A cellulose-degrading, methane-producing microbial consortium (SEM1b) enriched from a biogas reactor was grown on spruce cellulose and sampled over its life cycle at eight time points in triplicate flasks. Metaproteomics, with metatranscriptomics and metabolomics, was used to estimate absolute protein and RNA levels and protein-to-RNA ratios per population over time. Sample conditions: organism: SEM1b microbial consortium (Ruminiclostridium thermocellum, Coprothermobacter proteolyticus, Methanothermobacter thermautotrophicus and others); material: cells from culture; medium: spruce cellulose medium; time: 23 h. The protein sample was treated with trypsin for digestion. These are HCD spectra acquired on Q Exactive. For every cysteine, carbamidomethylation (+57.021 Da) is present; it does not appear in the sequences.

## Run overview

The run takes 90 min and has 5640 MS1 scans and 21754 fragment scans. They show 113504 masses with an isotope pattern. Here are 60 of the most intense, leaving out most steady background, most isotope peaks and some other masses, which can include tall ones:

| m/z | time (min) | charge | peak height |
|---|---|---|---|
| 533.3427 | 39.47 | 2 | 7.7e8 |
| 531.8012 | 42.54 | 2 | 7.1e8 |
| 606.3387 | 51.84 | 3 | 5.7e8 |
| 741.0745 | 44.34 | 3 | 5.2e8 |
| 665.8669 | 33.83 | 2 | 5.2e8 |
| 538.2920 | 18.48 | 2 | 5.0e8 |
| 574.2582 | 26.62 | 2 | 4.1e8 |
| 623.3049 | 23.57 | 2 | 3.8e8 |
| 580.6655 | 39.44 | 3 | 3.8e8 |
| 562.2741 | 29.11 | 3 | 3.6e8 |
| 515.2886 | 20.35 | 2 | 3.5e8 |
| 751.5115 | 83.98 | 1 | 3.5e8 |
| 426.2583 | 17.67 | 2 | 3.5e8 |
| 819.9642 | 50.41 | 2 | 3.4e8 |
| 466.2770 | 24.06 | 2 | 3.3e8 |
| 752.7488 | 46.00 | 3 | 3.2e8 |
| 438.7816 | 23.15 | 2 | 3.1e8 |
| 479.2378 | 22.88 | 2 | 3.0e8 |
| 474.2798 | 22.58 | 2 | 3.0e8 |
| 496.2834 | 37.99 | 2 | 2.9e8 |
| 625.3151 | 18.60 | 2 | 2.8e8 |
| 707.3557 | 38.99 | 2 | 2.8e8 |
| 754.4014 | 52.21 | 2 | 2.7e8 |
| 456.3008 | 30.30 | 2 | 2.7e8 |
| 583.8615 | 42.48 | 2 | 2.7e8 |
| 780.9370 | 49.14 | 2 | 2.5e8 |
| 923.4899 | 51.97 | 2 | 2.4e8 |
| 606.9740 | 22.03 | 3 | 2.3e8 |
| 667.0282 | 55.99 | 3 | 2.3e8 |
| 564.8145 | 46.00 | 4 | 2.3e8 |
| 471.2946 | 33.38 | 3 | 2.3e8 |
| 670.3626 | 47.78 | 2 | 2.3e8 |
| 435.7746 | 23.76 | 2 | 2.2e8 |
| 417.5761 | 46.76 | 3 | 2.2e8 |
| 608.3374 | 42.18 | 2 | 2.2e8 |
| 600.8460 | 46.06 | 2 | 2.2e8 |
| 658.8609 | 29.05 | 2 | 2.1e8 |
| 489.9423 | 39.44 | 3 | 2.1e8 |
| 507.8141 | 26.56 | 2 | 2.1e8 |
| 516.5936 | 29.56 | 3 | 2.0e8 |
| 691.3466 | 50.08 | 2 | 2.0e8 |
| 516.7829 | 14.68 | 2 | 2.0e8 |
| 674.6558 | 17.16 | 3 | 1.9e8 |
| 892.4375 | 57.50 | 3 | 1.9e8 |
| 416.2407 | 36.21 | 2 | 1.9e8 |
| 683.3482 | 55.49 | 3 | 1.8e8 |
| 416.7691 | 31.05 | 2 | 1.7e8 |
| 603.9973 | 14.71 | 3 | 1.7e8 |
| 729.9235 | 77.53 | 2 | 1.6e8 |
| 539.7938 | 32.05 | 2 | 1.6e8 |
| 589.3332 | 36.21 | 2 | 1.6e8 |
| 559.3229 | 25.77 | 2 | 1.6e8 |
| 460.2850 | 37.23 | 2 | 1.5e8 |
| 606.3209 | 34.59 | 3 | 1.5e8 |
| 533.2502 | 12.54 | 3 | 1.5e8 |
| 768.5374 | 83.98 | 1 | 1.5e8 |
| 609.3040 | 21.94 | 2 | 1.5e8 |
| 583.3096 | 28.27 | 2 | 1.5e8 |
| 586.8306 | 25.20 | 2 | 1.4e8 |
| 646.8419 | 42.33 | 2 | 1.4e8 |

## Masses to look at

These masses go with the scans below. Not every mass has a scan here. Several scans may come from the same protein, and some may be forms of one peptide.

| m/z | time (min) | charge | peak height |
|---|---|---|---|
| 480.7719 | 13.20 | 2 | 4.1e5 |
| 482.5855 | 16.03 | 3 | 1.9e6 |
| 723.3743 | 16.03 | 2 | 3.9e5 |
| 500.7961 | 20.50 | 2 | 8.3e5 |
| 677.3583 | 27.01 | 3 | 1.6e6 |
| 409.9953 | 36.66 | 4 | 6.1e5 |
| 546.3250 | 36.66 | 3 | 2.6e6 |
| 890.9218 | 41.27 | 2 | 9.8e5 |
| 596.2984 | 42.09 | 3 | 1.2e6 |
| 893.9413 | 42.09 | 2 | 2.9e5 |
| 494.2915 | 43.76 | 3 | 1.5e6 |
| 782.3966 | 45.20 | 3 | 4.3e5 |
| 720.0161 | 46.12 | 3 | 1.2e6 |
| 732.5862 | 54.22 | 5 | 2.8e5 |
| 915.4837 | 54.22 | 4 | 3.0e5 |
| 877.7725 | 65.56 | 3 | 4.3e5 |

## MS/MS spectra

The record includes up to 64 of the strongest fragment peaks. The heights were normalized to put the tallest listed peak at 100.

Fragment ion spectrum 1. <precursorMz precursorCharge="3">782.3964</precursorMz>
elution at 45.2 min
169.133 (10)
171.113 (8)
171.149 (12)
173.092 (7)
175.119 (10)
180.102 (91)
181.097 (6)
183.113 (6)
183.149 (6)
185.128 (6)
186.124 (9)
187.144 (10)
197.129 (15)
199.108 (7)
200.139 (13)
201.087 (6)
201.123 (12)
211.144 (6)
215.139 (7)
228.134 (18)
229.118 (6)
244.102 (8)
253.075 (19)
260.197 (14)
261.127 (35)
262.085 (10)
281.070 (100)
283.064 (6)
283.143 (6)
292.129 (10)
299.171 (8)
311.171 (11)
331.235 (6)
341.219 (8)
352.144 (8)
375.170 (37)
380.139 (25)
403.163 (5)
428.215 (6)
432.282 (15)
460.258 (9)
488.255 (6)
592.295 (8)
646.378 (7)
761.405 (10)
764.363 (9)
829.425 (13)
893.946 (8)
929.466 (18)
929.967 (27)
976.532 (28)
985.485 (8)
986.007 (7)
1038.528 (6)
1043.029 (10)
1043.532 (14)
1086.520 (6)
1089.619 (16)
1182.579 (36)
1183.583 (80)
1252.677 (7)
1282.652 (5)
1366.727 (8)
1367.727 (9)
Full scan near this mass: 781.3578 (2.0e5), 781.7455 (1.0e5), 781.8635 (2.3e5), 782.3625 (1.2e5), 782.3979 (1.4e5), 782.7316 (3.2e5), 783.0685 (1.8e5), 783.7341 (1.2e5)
Leading candidate: LM(ox)NLAEYQNYISKDVDTALK
Estimated confidence: 99%
Labelled peaks:
197.129 → b2-CH4SO
260.197 → y2
261.127 → b2
299.171 → internal-NLA
311.171 → b3-CH4SO
331.235 → y3
375.170 → b3
428.215 → internal-NLAE
432.282 → y4
460.258 → a4
488.255 → b4
646.378 → y6
761.405 → y7
829.425 → y14^2+
893.946 → y15^2+
929.466 → y16^2+
929.967 → y16^2+ isotope
976.532 → y9
986.007 → y17^2+
1043.029 → y18^2+
1043.532 → y18^2+ isotope
1089.619 → y10
1252.677 → y11
1366.727 → y12
1367.727 → y12 isotope

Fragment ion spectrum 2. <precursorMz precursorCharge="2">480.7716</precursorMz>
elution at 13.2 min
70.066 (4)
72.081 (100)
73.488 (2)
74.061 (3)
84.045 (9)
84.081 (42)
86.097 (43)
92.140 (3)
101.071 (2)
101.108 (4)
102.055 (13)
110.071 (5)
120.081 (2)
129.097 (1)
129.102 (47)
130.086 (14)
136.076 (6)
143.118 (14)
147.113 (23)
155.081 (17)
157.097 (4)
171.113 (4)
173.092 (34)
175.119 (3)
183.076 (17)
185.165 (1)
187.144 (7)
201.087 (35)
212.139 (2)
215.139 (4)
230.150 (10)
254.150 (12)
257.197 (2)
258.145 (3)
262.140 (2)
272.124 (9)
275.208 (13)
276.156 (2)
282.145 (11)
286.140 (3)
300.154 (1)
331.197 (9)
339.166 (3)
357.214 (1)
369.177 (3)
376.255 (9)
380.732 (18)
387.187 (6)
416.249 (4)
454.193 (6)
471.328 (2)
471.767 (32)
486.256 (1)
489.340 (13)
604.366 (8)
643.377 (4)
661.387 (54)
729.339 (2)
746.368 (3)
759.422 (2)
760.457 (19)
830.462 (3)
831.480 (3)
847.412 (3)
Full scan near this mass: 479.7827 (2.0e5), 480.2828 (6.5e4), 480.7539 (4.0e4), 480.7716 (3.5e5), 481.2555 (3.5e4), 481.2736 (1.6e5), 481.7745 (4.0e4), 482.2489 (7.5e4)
Leading candidate: EAVGDLTKK
Estimated confidence: 99%
Labelled peaks:
72.081 → V immonium
74.061 → T immonium
84.045 → E-H2O immonium
84.081 → K-NH3 immonium
86.097 → L/I immonium
101.108 → K immonium
102.055 → a1
129.102 → y1-H2O
130.086 → y1-NH3
143.118 → internal-AV-CO
147.113 → y1
157.097 → internal-VG
171.113 → internal-AV
173.092 → a2
183.076 → b2-H2O
187.144 → internal-LT-CO
201.087 → b2
212.139 → internal-TK-H2O
215.139 → internal-LT
230.150 → internal-TK
257.197 → y2-H2O
272.124 → internal-VGD
275.208 → y2
282.145 → b3-H2O
286.140 → internal-GDL
300.154 → b3
331.197 → y6^2+
339.166 → b4-H2O
376.255 → y3
380.732 → y7^2+
387.187 → internal-GDLT
416.249 → y8^2+
454.193 → b5-H2O
471.328 → y4-H2O
471.767 → precursor-H2O^2+
489.340 → y4
604.366 → y5
643.377 → y6-H2O
661.387 → y6
760.457 → y7

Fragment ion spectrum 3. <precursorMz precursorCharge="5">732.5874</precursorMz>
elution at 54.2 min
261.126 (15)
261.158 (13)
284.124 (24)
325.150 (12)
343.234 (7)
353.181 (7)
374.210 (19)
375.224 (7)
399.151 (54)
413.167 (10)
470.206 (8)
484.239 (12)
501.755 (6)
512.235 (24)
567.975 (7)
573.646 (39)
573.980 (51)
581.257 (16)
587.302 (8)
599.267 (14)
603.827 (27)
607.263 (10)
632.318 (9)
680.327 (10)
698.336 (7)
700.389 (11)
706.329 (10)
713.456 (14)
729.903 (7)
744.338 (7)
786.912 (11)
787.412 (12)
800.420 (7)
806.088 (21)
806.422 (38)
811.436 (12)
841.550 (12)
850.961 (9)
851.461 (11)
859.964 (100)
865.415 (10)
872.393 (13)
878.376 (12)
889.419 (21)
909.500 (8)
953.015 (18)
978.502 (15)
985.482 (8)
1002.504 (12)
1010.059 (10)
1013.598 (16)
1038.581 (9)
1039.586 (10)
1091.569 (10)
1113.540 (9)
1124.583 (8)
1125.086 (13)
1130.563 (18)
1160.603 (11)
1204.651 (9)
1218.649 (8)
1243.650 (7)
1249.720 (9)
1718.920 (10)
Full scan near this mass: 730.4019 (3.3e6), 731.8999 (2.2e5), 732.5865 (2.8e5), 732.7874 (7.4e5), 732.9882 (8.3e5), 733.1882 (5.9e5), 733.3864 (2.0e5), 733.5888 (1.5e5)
Leading candidate: LFANWEQLQLPADDLSVPGWEHVGDKPLKLDK
Estimated confidence: 99%
Labelled peaks:
261.158 → b2
284.124 → internal-PAD
375.224 → y3
399.151 → internal-PADD
470.206 → internal-PGWE
512.235 → internal-PADDL
573.646 → y15^3+
573.980 → y15^3+ isotope
599.267 → internal-PADDLS
607.263 → internal-PGWEH
632.318 → b5
706.329 → internal-PGWEHV
713.456 → y6
744.338 → b6-NH3
806.088 → y22^3+
806.422 → y22^3+ isotope
811.436 → y14^2+
841.550 → y7
850.961 → y15-H2O^2+
851.461 → y15-H2O^2+ isotope
859.964 → y15^2+
872.393 → b7-NH3
889.419 → b7
909.500 → y16^2+
953.015 → y17^2+
985.482 → b8-NH3
1002.504 → b8
1013.598 → y9
1113.540 → b9-NH3
1124.583 → y20^2+
1125.086 → y20^2+ isotope
1130.563 → b9
1243.650 → b10
1249.720 → y11
1718.920 → y15

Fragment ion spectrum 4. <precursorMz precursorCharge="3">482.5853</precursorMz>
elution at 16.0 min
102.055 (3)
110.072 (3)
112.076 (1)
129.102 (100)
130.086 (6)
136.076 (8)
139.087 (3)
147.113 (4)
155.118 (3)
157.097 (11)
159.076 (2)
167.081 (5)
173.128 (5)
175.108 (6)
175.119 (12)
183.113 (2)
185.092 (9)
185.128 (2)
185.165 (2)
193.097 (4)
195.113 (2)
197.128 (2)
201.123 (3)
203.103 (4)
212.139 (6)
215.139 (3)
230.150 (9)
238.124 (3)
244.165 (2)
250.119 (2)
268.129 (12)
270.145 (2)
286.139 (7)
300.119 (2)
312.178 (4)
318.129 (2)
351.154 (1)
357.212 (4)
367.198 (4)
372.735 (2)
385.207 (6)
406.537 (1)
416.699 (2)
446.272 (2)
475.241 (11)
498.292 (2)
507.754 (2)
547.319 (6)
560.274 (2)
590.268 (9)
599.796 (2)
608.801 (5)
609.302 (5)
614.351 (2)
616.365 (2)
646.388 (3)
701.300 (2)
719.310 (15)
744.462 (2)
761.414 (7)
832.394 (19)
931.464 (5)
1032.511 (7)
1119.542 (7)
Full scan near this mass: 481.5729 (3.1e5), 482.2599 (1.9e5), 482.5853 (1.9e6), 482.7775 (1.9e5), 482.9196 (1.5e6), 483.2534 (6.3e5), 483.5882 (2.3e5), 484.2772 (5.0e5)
Leading candidate: TKPSTVLEDYHR
Estimated confidence: 99%
Labelled peaks:
102.055 → E immonium
110.072 → H immonium
136.076 → Y immonium
175.119 → y1
212.139 → b2-H2O
230.150 → b2
238.124 → y3^2+
268.129 → internal-PST-H2O
286.139 → internal-PST
312.178 → y2
351.154 → y5-H2O^2+
385.207 → internal-PSTV
416.699 → y6^2+
475.241 → y3
498.292 → internal-PSTVL
507.754 → y8-H2O^2+
560.274 → y9^2+
590.268 → y4
599.796 → y10-H2O^2+
608.801 → y10^2+
609.302 → y10^2+ isotope
614.351 → b6
701.300 → y5-H2O
719.310 → y5
832.394 → y6
931.464 → y7
1032.511 → y8
1119.542 → y9

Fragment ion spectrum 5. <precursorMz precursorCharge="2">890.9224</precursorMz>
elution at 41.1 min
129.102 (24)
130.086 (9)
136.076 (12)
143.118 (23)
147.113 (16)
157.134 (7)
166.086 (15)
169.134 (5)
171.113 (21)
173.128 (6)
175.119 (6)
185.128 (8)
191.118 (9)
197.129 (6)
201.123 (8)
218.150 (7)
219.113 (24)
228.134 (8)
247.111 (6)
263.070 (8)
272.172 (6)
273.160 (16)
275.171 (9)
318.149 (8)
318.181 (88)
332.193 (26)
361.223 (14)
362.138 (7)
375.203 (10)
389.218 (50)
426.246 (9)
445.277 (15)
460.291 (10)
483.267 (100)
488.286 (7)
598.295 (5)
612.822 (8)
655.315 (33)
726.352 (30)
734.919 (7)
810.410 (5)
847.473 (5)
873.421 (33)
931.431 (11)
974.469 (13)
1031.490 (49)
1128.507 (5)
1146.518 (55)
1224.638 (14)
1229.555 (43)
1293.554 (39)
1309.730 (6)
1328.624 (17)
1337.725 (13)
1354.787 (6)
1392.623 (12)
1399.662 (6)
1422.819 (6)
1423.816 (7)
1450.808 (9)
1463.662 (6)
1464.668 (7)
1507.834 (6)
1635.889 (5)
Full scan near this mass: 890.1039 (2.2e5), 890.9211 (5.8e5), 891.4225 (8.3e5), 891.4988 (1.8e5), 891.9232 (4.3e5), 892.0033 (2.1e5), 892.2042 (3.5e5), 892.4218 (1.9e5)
Leading candidate: GIFAVM(ox)DGTFAGDGPGPR
Estimated confidence: 99%
Labelled peaks:
143.118 → a2
171.113 → b2
175.119 → y1
191.118 → internal-FA-CO
219.113 → internal-FA
247.111 → internal-VM(ox)
263.070 → internal-M(ox)D
272.172 → y2
318.149 → internal-AVM(ox)
318.181 → b3
361.223 → a4
362.138 → internal-VM(ox)D
389.218 → b4
426.246 → y4
460.291 → a5
483.267 → y5
488.286 → b5
598.295 → y6
655.315 → y7
726.352 → y8
873.421 → y9
974.469 → y10
1031.490 → y11
1128.507 → y12-H2O
1146.518 → y12
1229.555 → y13-CH4SO
1293.554 → y13
1328.624 → y14-CH4SO
1392.623 → y14
1399.662 → y15-CH4SO
1463.662 → y15
1464.668 → y15 isotope
Another precursor seems to contribute: ALENPERPFVAILGGAK, 2+, precursor 891.50. Ions: y1 147.113, b2 185.128, y2 218.150, y3 275.171, y4 332.193, y5 445.277, b7 810.410, b11 1224.638, b12 1337.725, y13 1354.787, b13 1450.808, b14 1507.834, b16 1635.889

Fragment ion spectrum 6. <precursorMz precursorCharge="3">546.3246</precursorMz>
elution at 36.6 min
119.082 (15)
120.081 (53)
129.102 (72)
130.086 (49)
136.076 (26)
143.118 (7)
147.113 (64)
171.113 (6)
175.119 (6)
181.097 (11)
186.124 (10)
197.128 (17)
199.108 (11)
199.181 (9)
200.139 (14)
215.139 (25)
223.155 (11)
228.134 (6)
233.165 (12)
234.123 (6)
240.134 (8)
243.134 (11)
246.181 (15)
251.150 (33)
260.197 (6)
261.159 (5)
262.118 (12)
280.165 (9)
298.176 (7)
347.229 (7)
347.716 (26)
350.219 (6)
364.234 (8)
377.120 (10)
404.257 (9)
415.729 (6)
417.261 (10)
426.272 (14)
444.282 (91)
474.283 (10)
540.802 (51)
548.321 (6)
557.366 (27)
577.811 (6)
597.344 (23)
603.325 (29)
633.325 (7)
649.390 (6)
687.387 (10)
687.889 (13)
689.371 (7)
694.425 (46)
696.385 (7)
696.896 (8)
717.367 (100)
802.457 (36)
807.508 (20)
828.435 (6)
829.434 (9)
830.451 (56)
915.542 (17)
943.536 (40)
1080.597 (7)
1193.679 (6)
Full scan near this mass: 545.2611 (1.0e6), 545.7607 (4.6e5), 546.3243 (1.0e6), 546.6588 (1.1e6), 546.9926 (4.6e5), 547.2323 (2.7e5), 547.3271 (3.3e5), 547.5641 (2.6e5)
Leading candidate: RFIGENIIHLPTVK
Estimated confidence: 99%
Labelled peaks:
120.081 → F immonium
129.102 → y1-H2O
130.086 → y1-NH3
143.118 → internal-IG-CO
147.113 → y1
171.113 → internal-IG
181.097 → internal-PT-H2O
199.108 → internal-PT
200.139 → internal-NI-CO
223.155 → internal-IH-CO
228.134 → internal-NI
233.165 → internal-FI-CO
246.181 → y2
251.150 → internal-IH
261.159 → internal-FI
280.165 → internal-PTV-H2O
298.176 → internal-PTV
347.229 → y3
347.716 → y6^2+
364.234 → internal-IIH
404.257 → y7^2+
415.729 → b7^2+
417.261 → b3
426.272 → y4-H2O
444.282 → y4
474.283 → b4
540.802 → b9^2+
557.366 → y5
597.344 → b10^2+
603.325 → b5
687.387 → b12-H2O^2+
687.889 → b12-H2O^2+ isotope
689.371 → a6
694.425 → y6
717.367 → b6
802.457 → a7
807.508 → y7
830.451 → b7
915.542 → a8
943.536 → b8
1080.597 → b9
1193.679 → b10

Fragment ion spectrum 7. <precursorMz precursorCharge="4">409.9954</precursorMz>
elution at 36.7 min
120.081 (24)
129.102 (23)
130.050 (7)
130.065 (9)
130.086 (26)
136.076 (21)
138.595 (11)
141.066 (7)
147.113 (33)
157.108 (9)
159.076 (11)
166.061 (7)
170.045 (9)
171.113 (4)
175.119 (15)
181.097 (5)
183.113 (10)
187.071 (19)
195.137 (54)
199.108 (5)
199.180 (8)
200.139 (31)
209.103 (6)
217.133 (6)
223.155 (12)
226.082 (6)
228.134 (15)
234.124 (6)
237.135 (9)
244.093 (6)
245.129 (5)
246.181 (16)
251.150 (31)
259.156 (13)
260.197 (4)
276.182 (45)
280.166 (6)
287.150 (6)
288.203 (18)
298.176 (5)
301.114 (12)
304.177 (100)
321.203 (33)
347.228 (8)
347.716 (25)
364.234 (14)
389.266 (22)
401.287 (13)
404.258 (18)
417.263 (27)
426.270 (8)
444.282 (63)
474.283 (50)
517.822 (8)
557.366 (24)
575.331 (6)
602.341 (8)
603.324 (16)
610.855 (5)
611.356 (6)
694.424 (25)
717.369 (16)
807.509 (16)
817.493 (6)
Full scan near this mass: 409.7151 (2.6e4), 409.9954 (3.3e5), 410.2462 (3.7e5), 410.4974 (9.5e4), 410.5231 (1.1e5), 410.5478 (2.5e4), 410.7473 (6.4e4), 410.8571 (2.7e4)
Same neutral mass as scan 6, in a different charge state and at about the same time. The peaks in common include that scan's y2, y3, y4, y5, y6, y6^2+, y7 and y7^2+.
Leading candidate: RFIGENIIHLPTVK
Estimated confidence: 99%
Labelled peaks:
120.081 → F immonium
129.102 → y1-H2O
130.086 → y1-NH3
147.113 → y1
159.076 → internal-GE-CO
171.113 → internal-IG
181.097 → internal-PT-H2O
187.071 → internal-GE
199.108 → internal-PT
200.139 → internal-NI-CO
223.155 → internal-IH-CO
226.082 → internal-EN-H2O
228.134 → internal-NI
244.093 → internal-EN
246.181 → y2
251.150 → internal-IH
276.182 → a2
280.166 → internal-PTV-H2O
287.150 → b2-NH3
298.176 → internal-PTV
301.114 → internal-GEN
304.177 → b2
347.228 → y3
347.716 → y6^2+
364.234 → internal-IIH
389.266 → a3
404.258 → y7^2+
417.263 → b3
426.270 → y4-H2O
444.282 → y4
474.283 → b4
517.822 → y9^2+
557.366 → y5
575.331 → a5
602.341 → y11-NH3^2+
603.324 → b5
610.855 → y11^2+
611.356 → y11^2+ isotope
694.424 → y6
717.369 → b6
807.509 → y7

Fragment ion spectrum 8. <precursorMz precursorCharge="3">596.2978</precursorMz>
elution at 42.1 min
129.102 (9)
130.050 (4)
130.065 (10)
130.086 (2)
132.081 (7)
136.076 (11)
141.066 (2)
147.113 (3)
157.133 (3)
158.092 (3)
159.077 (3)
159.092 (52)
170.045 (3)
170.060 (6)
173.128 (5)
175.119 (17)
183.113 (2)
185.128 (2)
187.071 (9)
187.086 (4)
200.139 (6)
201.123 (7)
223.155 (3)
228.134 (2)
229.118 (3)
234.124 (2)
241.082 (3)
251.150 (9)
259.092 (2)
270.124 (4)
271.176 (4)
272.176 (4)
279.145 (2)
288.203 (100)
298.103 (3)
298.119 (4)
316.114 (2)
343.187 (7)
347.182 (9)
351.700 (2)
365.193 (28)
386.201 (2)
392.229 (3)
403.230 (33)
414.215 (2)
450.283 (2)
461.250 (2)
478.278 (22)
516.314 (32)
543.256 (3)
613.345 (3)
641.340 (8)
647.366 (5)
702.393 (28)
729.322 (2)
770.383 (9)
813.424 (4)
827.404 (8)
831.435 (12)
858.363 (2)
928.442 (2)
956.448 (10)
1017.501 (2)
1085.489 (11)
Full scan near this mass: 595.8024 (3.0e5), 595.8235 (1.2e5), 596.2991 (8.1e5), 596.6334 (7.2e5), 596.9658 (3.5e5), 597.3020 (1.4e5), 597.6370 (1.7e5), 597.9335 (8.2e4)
Leading candidate: NIHLYEGEEWIDIR
Estimated confidence: 99%
Labelled peaks:
136.076 → Y immonium
158.092 → y1-NH3
159.077 → internal-EG-CO
159.092 → W immonium
175.119 → y1
187.071 → internal-EG
200.139 → a2
201.123 → internal-ID-CO
223.155 → internal-IH-CO
228.134 → b2
229.118 → internal-ID
241.082 → internal-EE-H2O
251.150 → internal-IH
259.092 → internal-EE
271.176 → y2-NH3
288.203 → y2
298.103 → internal-EGE-H2O
316.114 → internal-EGE
343.187 → y5-NH3^2+
347.182 → b3-H2O
351.700 → y5^2+
365.193 → b3
386.201 → y3-NH3
403.230 → y3
414.215 → internal-HLY
450.283 → a4
461.250 → b4-NH3
478.278 → b4
516.314 → y4
543.256 → internal-HLYE
613.345 → a5
641.340 → b5
702.393 → y5
770.383 → b6
813.424 → y6-H2O
827.404 → b7
831.435 → y6
956.448 → b8
1017.501 → y8
1085.489 → b9

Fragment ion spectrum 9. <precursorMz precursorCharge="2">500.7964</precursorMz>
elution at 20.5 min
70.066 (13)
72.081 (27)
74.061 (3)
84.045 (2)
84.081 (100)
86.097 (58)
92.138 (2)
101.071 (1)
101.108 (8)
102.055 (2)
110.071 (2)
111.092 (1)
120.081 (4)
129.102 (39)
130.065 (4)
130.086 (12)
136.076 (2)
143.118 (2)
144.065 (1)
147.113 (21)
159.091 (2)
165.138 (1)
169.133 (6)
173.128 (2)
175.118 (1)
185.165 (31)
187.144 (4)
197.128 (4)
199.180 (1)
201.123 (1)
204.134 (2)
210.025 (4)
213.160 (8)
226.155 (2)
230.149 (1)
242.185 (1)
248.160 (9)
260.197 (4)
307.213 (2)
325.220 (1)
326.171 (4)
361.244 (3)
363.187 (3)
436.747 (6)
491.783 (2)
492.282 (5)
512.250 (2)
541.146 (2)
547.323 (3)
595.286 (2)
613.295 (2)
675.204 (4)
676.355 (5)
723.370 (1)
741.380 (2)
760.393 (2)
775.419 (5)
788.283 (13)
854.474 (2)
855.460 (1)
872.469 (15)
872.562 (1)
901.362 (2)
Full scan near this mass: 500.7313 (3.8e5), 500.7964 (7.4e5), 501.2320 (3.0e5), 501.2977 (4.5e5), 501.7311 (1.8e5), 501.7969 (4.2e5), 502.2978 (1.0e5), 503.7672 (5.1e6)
Leading candidate: KPVEWTLK
Estimated confidence: 99%
Labelled peaks:
70.066 → P immonium
72.081 → V immonium
74.061 → T immonium
84.045 → E-H2O immonium
84.081 → K-NH3 immonium
86.097 → L/I immonium
101.108 → a1
102.055 → E immonium
129.102 → y1-H2O
130.086 → y1-NH3
147.113 → y1
159.091 → W immonium
226.155 → b2
242.185 → y2-H2O
260.197 → y2
307.213 → b3-H2O
325.220 → b3
326.171 → internal-PVE
361.244 → y3
436.747 → y7^2+
492.282 → precursor-NH3^2+
512.250 → internal-PVEW
547.323 → y4
613.295 → internal-PVEWT
854.474 → b7
855.460 → y7-NH3

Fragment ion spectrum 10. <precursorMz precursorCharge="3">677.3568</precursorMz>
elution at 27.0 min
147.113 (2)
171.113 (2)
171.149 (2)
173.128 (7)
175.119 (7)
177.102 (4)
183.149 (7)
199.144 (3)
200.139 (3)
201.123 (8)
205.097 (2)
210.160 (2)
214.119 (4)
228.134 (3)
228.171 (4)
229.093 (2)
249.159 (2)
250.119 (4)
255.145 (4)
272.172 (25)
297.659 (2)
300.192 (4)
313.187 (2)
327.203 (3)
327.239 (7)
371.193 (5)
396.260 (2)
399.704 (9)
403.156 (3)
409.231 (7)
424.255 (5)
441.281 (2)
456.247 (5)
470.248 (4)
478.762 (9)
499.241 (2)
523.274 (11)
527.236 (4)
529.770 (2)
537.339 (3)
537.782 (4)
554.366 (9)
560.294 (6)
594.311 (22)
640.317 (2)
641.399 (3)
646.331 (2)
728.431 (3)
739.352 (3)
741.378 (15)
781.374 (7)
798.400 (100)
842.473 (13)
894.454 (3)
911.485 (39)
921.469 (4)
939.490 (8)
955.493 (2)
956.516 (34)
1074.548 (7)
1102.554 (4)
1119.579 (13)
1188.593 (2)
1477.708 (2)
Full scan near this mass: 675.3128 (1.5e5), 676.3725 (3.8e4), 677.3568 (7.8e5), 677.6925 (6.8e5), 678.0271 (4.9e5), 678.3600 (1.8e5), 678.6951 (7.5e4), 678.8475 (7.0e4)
Leading candidate: KVVNLSSNNYLGFANHPR
Estimated confidence: 75%
Alternative assignments: another sequence or form, probability 25%
Labelled peaks:
171.113 → internal-LG
171.149 → internal-VV-CO
173.128 → internal-LS-CO
175.119 → y1
177.102 → internal-GF-CO
199.144 → internal-VV
200.139 → internal-NL-CO
201.123 → internal-LS
205.097 → internal-GF
210.160 → b2-H2O
214.119 → internal-VN
228.134 → internal-NL
228.171 → b2
229.093 → internal-NN
255.145 → y2-NH3
272.172 → y2
297.659 → y5^2+
313.187 → internal-VVN
327.203 → internal-VNL
327.239 → b3
371.193 → y6^2+
399.704 → y7^2+
403.156 → internal-SSNN
409.231 → y3
424.255 → b4-NH3
441.281 → b4
456.247 → y8^2+
470.248 → b9-NH3^2+
478.762 → b9^2+
523.274 → y4
537.339 → b5-NH3
537.782 → y9^2+
554.366 → b5
560.294 → b10^2+
594.311 → y5
641.399 → b6
728.431 → b7
741.378 → y6
781.374 → y7-NH3
798.400 → y7
842.473 → b8
894.454 → y8-NH3
911.485 → y8
939.490 → b9-NH3
956.516 → b9
1074.548 → y9
1102.554 → b10-NH3
1119.579 → b10
1188.593 → y10

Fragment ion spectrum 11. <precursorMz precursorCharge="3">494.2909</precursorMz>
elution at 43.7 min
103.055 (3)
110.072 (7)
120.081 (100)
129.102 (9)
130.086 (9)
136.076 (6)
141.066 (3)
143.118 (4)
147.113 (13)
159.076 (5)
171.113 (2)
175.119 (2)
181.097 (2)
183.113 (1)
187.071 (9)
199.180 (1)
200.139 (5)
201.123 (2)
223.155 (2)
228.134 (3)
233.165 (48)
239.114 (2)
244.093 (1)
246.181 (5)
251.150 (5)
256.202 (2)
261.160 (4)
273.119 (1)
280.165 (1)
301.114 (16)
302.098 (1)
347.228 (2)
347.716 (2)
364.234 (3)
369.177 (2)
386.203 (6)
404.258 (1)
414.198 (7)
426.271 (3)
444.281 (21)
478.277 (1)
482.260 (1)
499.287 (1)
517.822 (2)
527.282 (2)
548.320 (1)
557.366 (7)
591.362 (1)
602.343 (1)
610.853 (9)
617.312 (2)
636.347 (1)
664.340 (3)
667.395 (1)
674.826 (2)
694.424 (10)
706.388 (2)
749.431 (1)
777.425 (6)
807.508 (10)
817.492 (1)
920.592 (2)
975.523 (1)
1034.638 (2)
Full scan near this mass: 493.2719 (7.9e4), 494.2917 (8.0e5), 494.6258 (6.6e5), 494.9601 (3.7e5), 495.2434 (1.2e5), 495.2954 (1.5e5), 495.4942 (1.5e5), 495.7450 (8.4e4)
Compared with scan 6, the neutral mass is about 156.10 Da lighter. The peaks in common include scan 6's y2, y3, y4, y5, y6, y6^2+, y7 and y7^2+. Shifted by that mass: that scan's b3 to 261.160 (b2 here).
Leading candidate: FIGENIIHLPTVK
Estimated confidence: 99%
Labelled peaks:
110.072 → H immonium
120.081 → F immonium
129.102 → y1-H2O
130.086 → y1-NH3
143.118 → internal-IG-CO
147.113 → y1
159.076 → internal-GE-CO
171.113 → internal-IG
183.113 → internal-TV-H2O
187.071 → internal-GE
200.139 → internal-NI-CO
201.123 → internal-TV
223.155 → internal-IH-CO
228.134 → internal-NI
233.165 → a2
244.093 → internal-EN
246.181 → y2
251.150 → internal-IH
261.160 → b2
301.114 → internal-GEN
347.228 → y3
347.716 → y6^2+
364.234 → internal-IIH
404.258 → y7^2+
414.198 → internal-IGEN
426.271 → y4-H2O
444.281 → y4
478.277 → internal-NIIH
517.822 → y9^2+
557.366 → y5
602.343 → y11-NH3^2+
610.853 → y11^2+
667.395 → y12^2+
694.424 → y6
807.508 → y7
920.592 → y8
1034.638 → y9

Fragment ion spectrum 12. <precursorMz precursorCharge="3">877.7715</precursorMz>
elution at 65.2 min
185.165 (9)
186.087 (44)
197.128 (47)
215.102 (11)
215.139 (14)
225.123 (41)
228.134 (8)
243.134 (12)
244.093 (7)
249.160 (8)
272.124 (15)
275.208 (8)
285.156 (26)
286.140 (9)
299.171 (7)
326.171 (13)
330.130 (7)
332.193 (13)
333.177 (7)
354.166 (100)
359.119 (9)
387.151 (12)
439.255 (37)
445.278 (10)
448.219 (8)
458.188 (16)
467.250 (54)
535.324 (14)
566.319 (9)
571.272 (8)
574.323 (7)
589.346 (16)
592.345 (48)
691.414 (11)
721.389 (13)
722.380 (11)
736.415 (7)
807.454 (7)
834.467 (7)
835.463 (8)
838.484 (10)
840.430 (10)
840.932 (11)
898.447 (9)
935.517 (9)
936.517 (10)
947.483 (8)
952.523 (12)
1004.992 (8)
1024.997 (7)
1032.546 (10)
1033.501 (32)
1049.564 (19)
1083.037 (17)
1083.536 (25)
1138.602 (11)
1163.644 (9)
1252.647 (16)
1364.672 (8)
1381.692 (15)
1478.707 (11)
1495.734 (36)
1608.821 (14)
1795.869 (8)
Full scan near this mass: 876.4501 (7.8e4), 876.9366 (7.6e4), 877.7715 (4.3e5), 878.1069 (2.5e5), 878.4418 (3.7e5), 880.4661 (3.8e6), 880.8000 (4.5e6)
Leading candidate: (pyro)-QIEIVGDVDALNENWNFVGPYKK
Estimated confidence: 90%
Labelled peaks:
197.128 → a2
215.102 → internal-DV
215.139 → internal-IE-CO
225.123 → b2
228.134 → internal-LN
243.134 → internal-IE
244.093 → internal-NE
272.124 → internal-VGD
275.208 → y2
286.140 → internal-VDA
299.171 → internal-ALN
326.171 → a3
330.130 → internal-DVD
354.166 → b3
387.151 → internal-GDVD
439.255 → a4
467.250 → b4
535.324 → y4
566.319 → b5
592.345 → y5
691.414 → y6
838.484 → y7
840.430 → y14^2+
840.932 → y14^2+ isotope
947.483 → y16^2+
952.523 → y8
1004.992 → y17^2+
1024.997 → y18-NH3^2+
1033.501 → y18^2+
1083.037 → y19^2+
1083.536 → y19^2+ isotope
1138.602 → y9
1252.647 → y10
1364.672 → y11-NH3
1381.692 → y11
1478.707 → y12-NH3
1495.734 → y12
1608.821 → y13

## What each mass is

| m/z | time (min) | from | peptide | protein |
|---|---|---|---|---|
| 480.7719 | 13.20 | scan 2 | EAVGDLTKK | Iron-sulfur cluster-binding protein (A3DEX2) |
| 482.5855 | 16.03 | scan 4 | TKPSTVLEDYHR | Iron-sulfur cluster-binding protein (A3DEX2) |
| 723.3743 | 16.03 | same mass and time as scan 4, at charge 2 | TKPSTVLEDYHR | Iron-sulfur cluster-binding protein (A3DEX2) |
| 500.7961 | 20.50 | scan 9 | KPVEWTLK | Iron-sulfur cluster-binding protein (A3DEX2) |
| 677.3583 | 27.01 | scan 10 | KVVNLSSNNYLGFANHPR (uncertain) | - |
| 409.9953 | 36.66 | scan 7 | RFIGENIIHLPTVK | Iron-sulfur cluster-binding protein (A3DEX2) |
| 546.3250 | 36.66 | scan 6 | RFIGENIIHLPTVK | Iron-sulfur cluster-binding protein (A3DEX2) |
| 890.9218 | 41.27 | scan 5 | GIFAVM(ox)DGTFAGDGPGPR | Iron-sulfur cluster-binding protein (A3DEX2) |
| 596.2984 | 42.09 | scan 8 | NIHLYEGEEWIDIR | Iron-sulfur cluster-binding protein (A3DEX2) |
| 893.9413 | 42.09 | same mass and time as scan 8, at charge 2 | NIHLYEGEEWIDIR | Iron-sulfur cluster-binding protein (A3DEX2) |
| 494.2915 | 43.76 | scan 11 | FIGENIIHLPTVK | Iron-sulfur cluster-binding protein (A3DEX2) |
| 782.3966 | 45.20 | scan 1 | LM(ox)NLAEYQNYISKDVDTALK | Iron-sulfur cluster-binding protein (A3DEX2) |
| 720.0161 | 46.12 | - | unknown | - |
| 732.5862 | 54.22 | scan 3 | LFANWEQLQLPADDLSVPGWEHVGDKPLKLDK | Iron-sulfur cluster-binding protein (A3DEX2) |
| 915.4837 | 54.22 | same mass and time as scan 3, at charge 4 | LFANWEQLQLPADDLSVPGWEHVGDKPLKLDK | Iron-sulfur cluster-binding protein (A3DEX2) |
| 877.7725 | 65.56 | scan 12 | (pyro)-QIEIVGDVDALNENWNFVGPYKK | Iron-sulfur cluster-binding protein (A3DEX2) |

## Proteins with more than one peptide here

- Scans 1, 2, 3, 4, 5, 6, 7, 8, 9, 11 and 12: 10 peptides of Iron-sulfur cluster-binding protein (Cthe_1269, A3DEX2, Acetivibrio thermocellus). These scans cover residues 10-41, 109-131, 148-161, 208-225, 278-300, 318-325 and 363-394 of its 427 residues.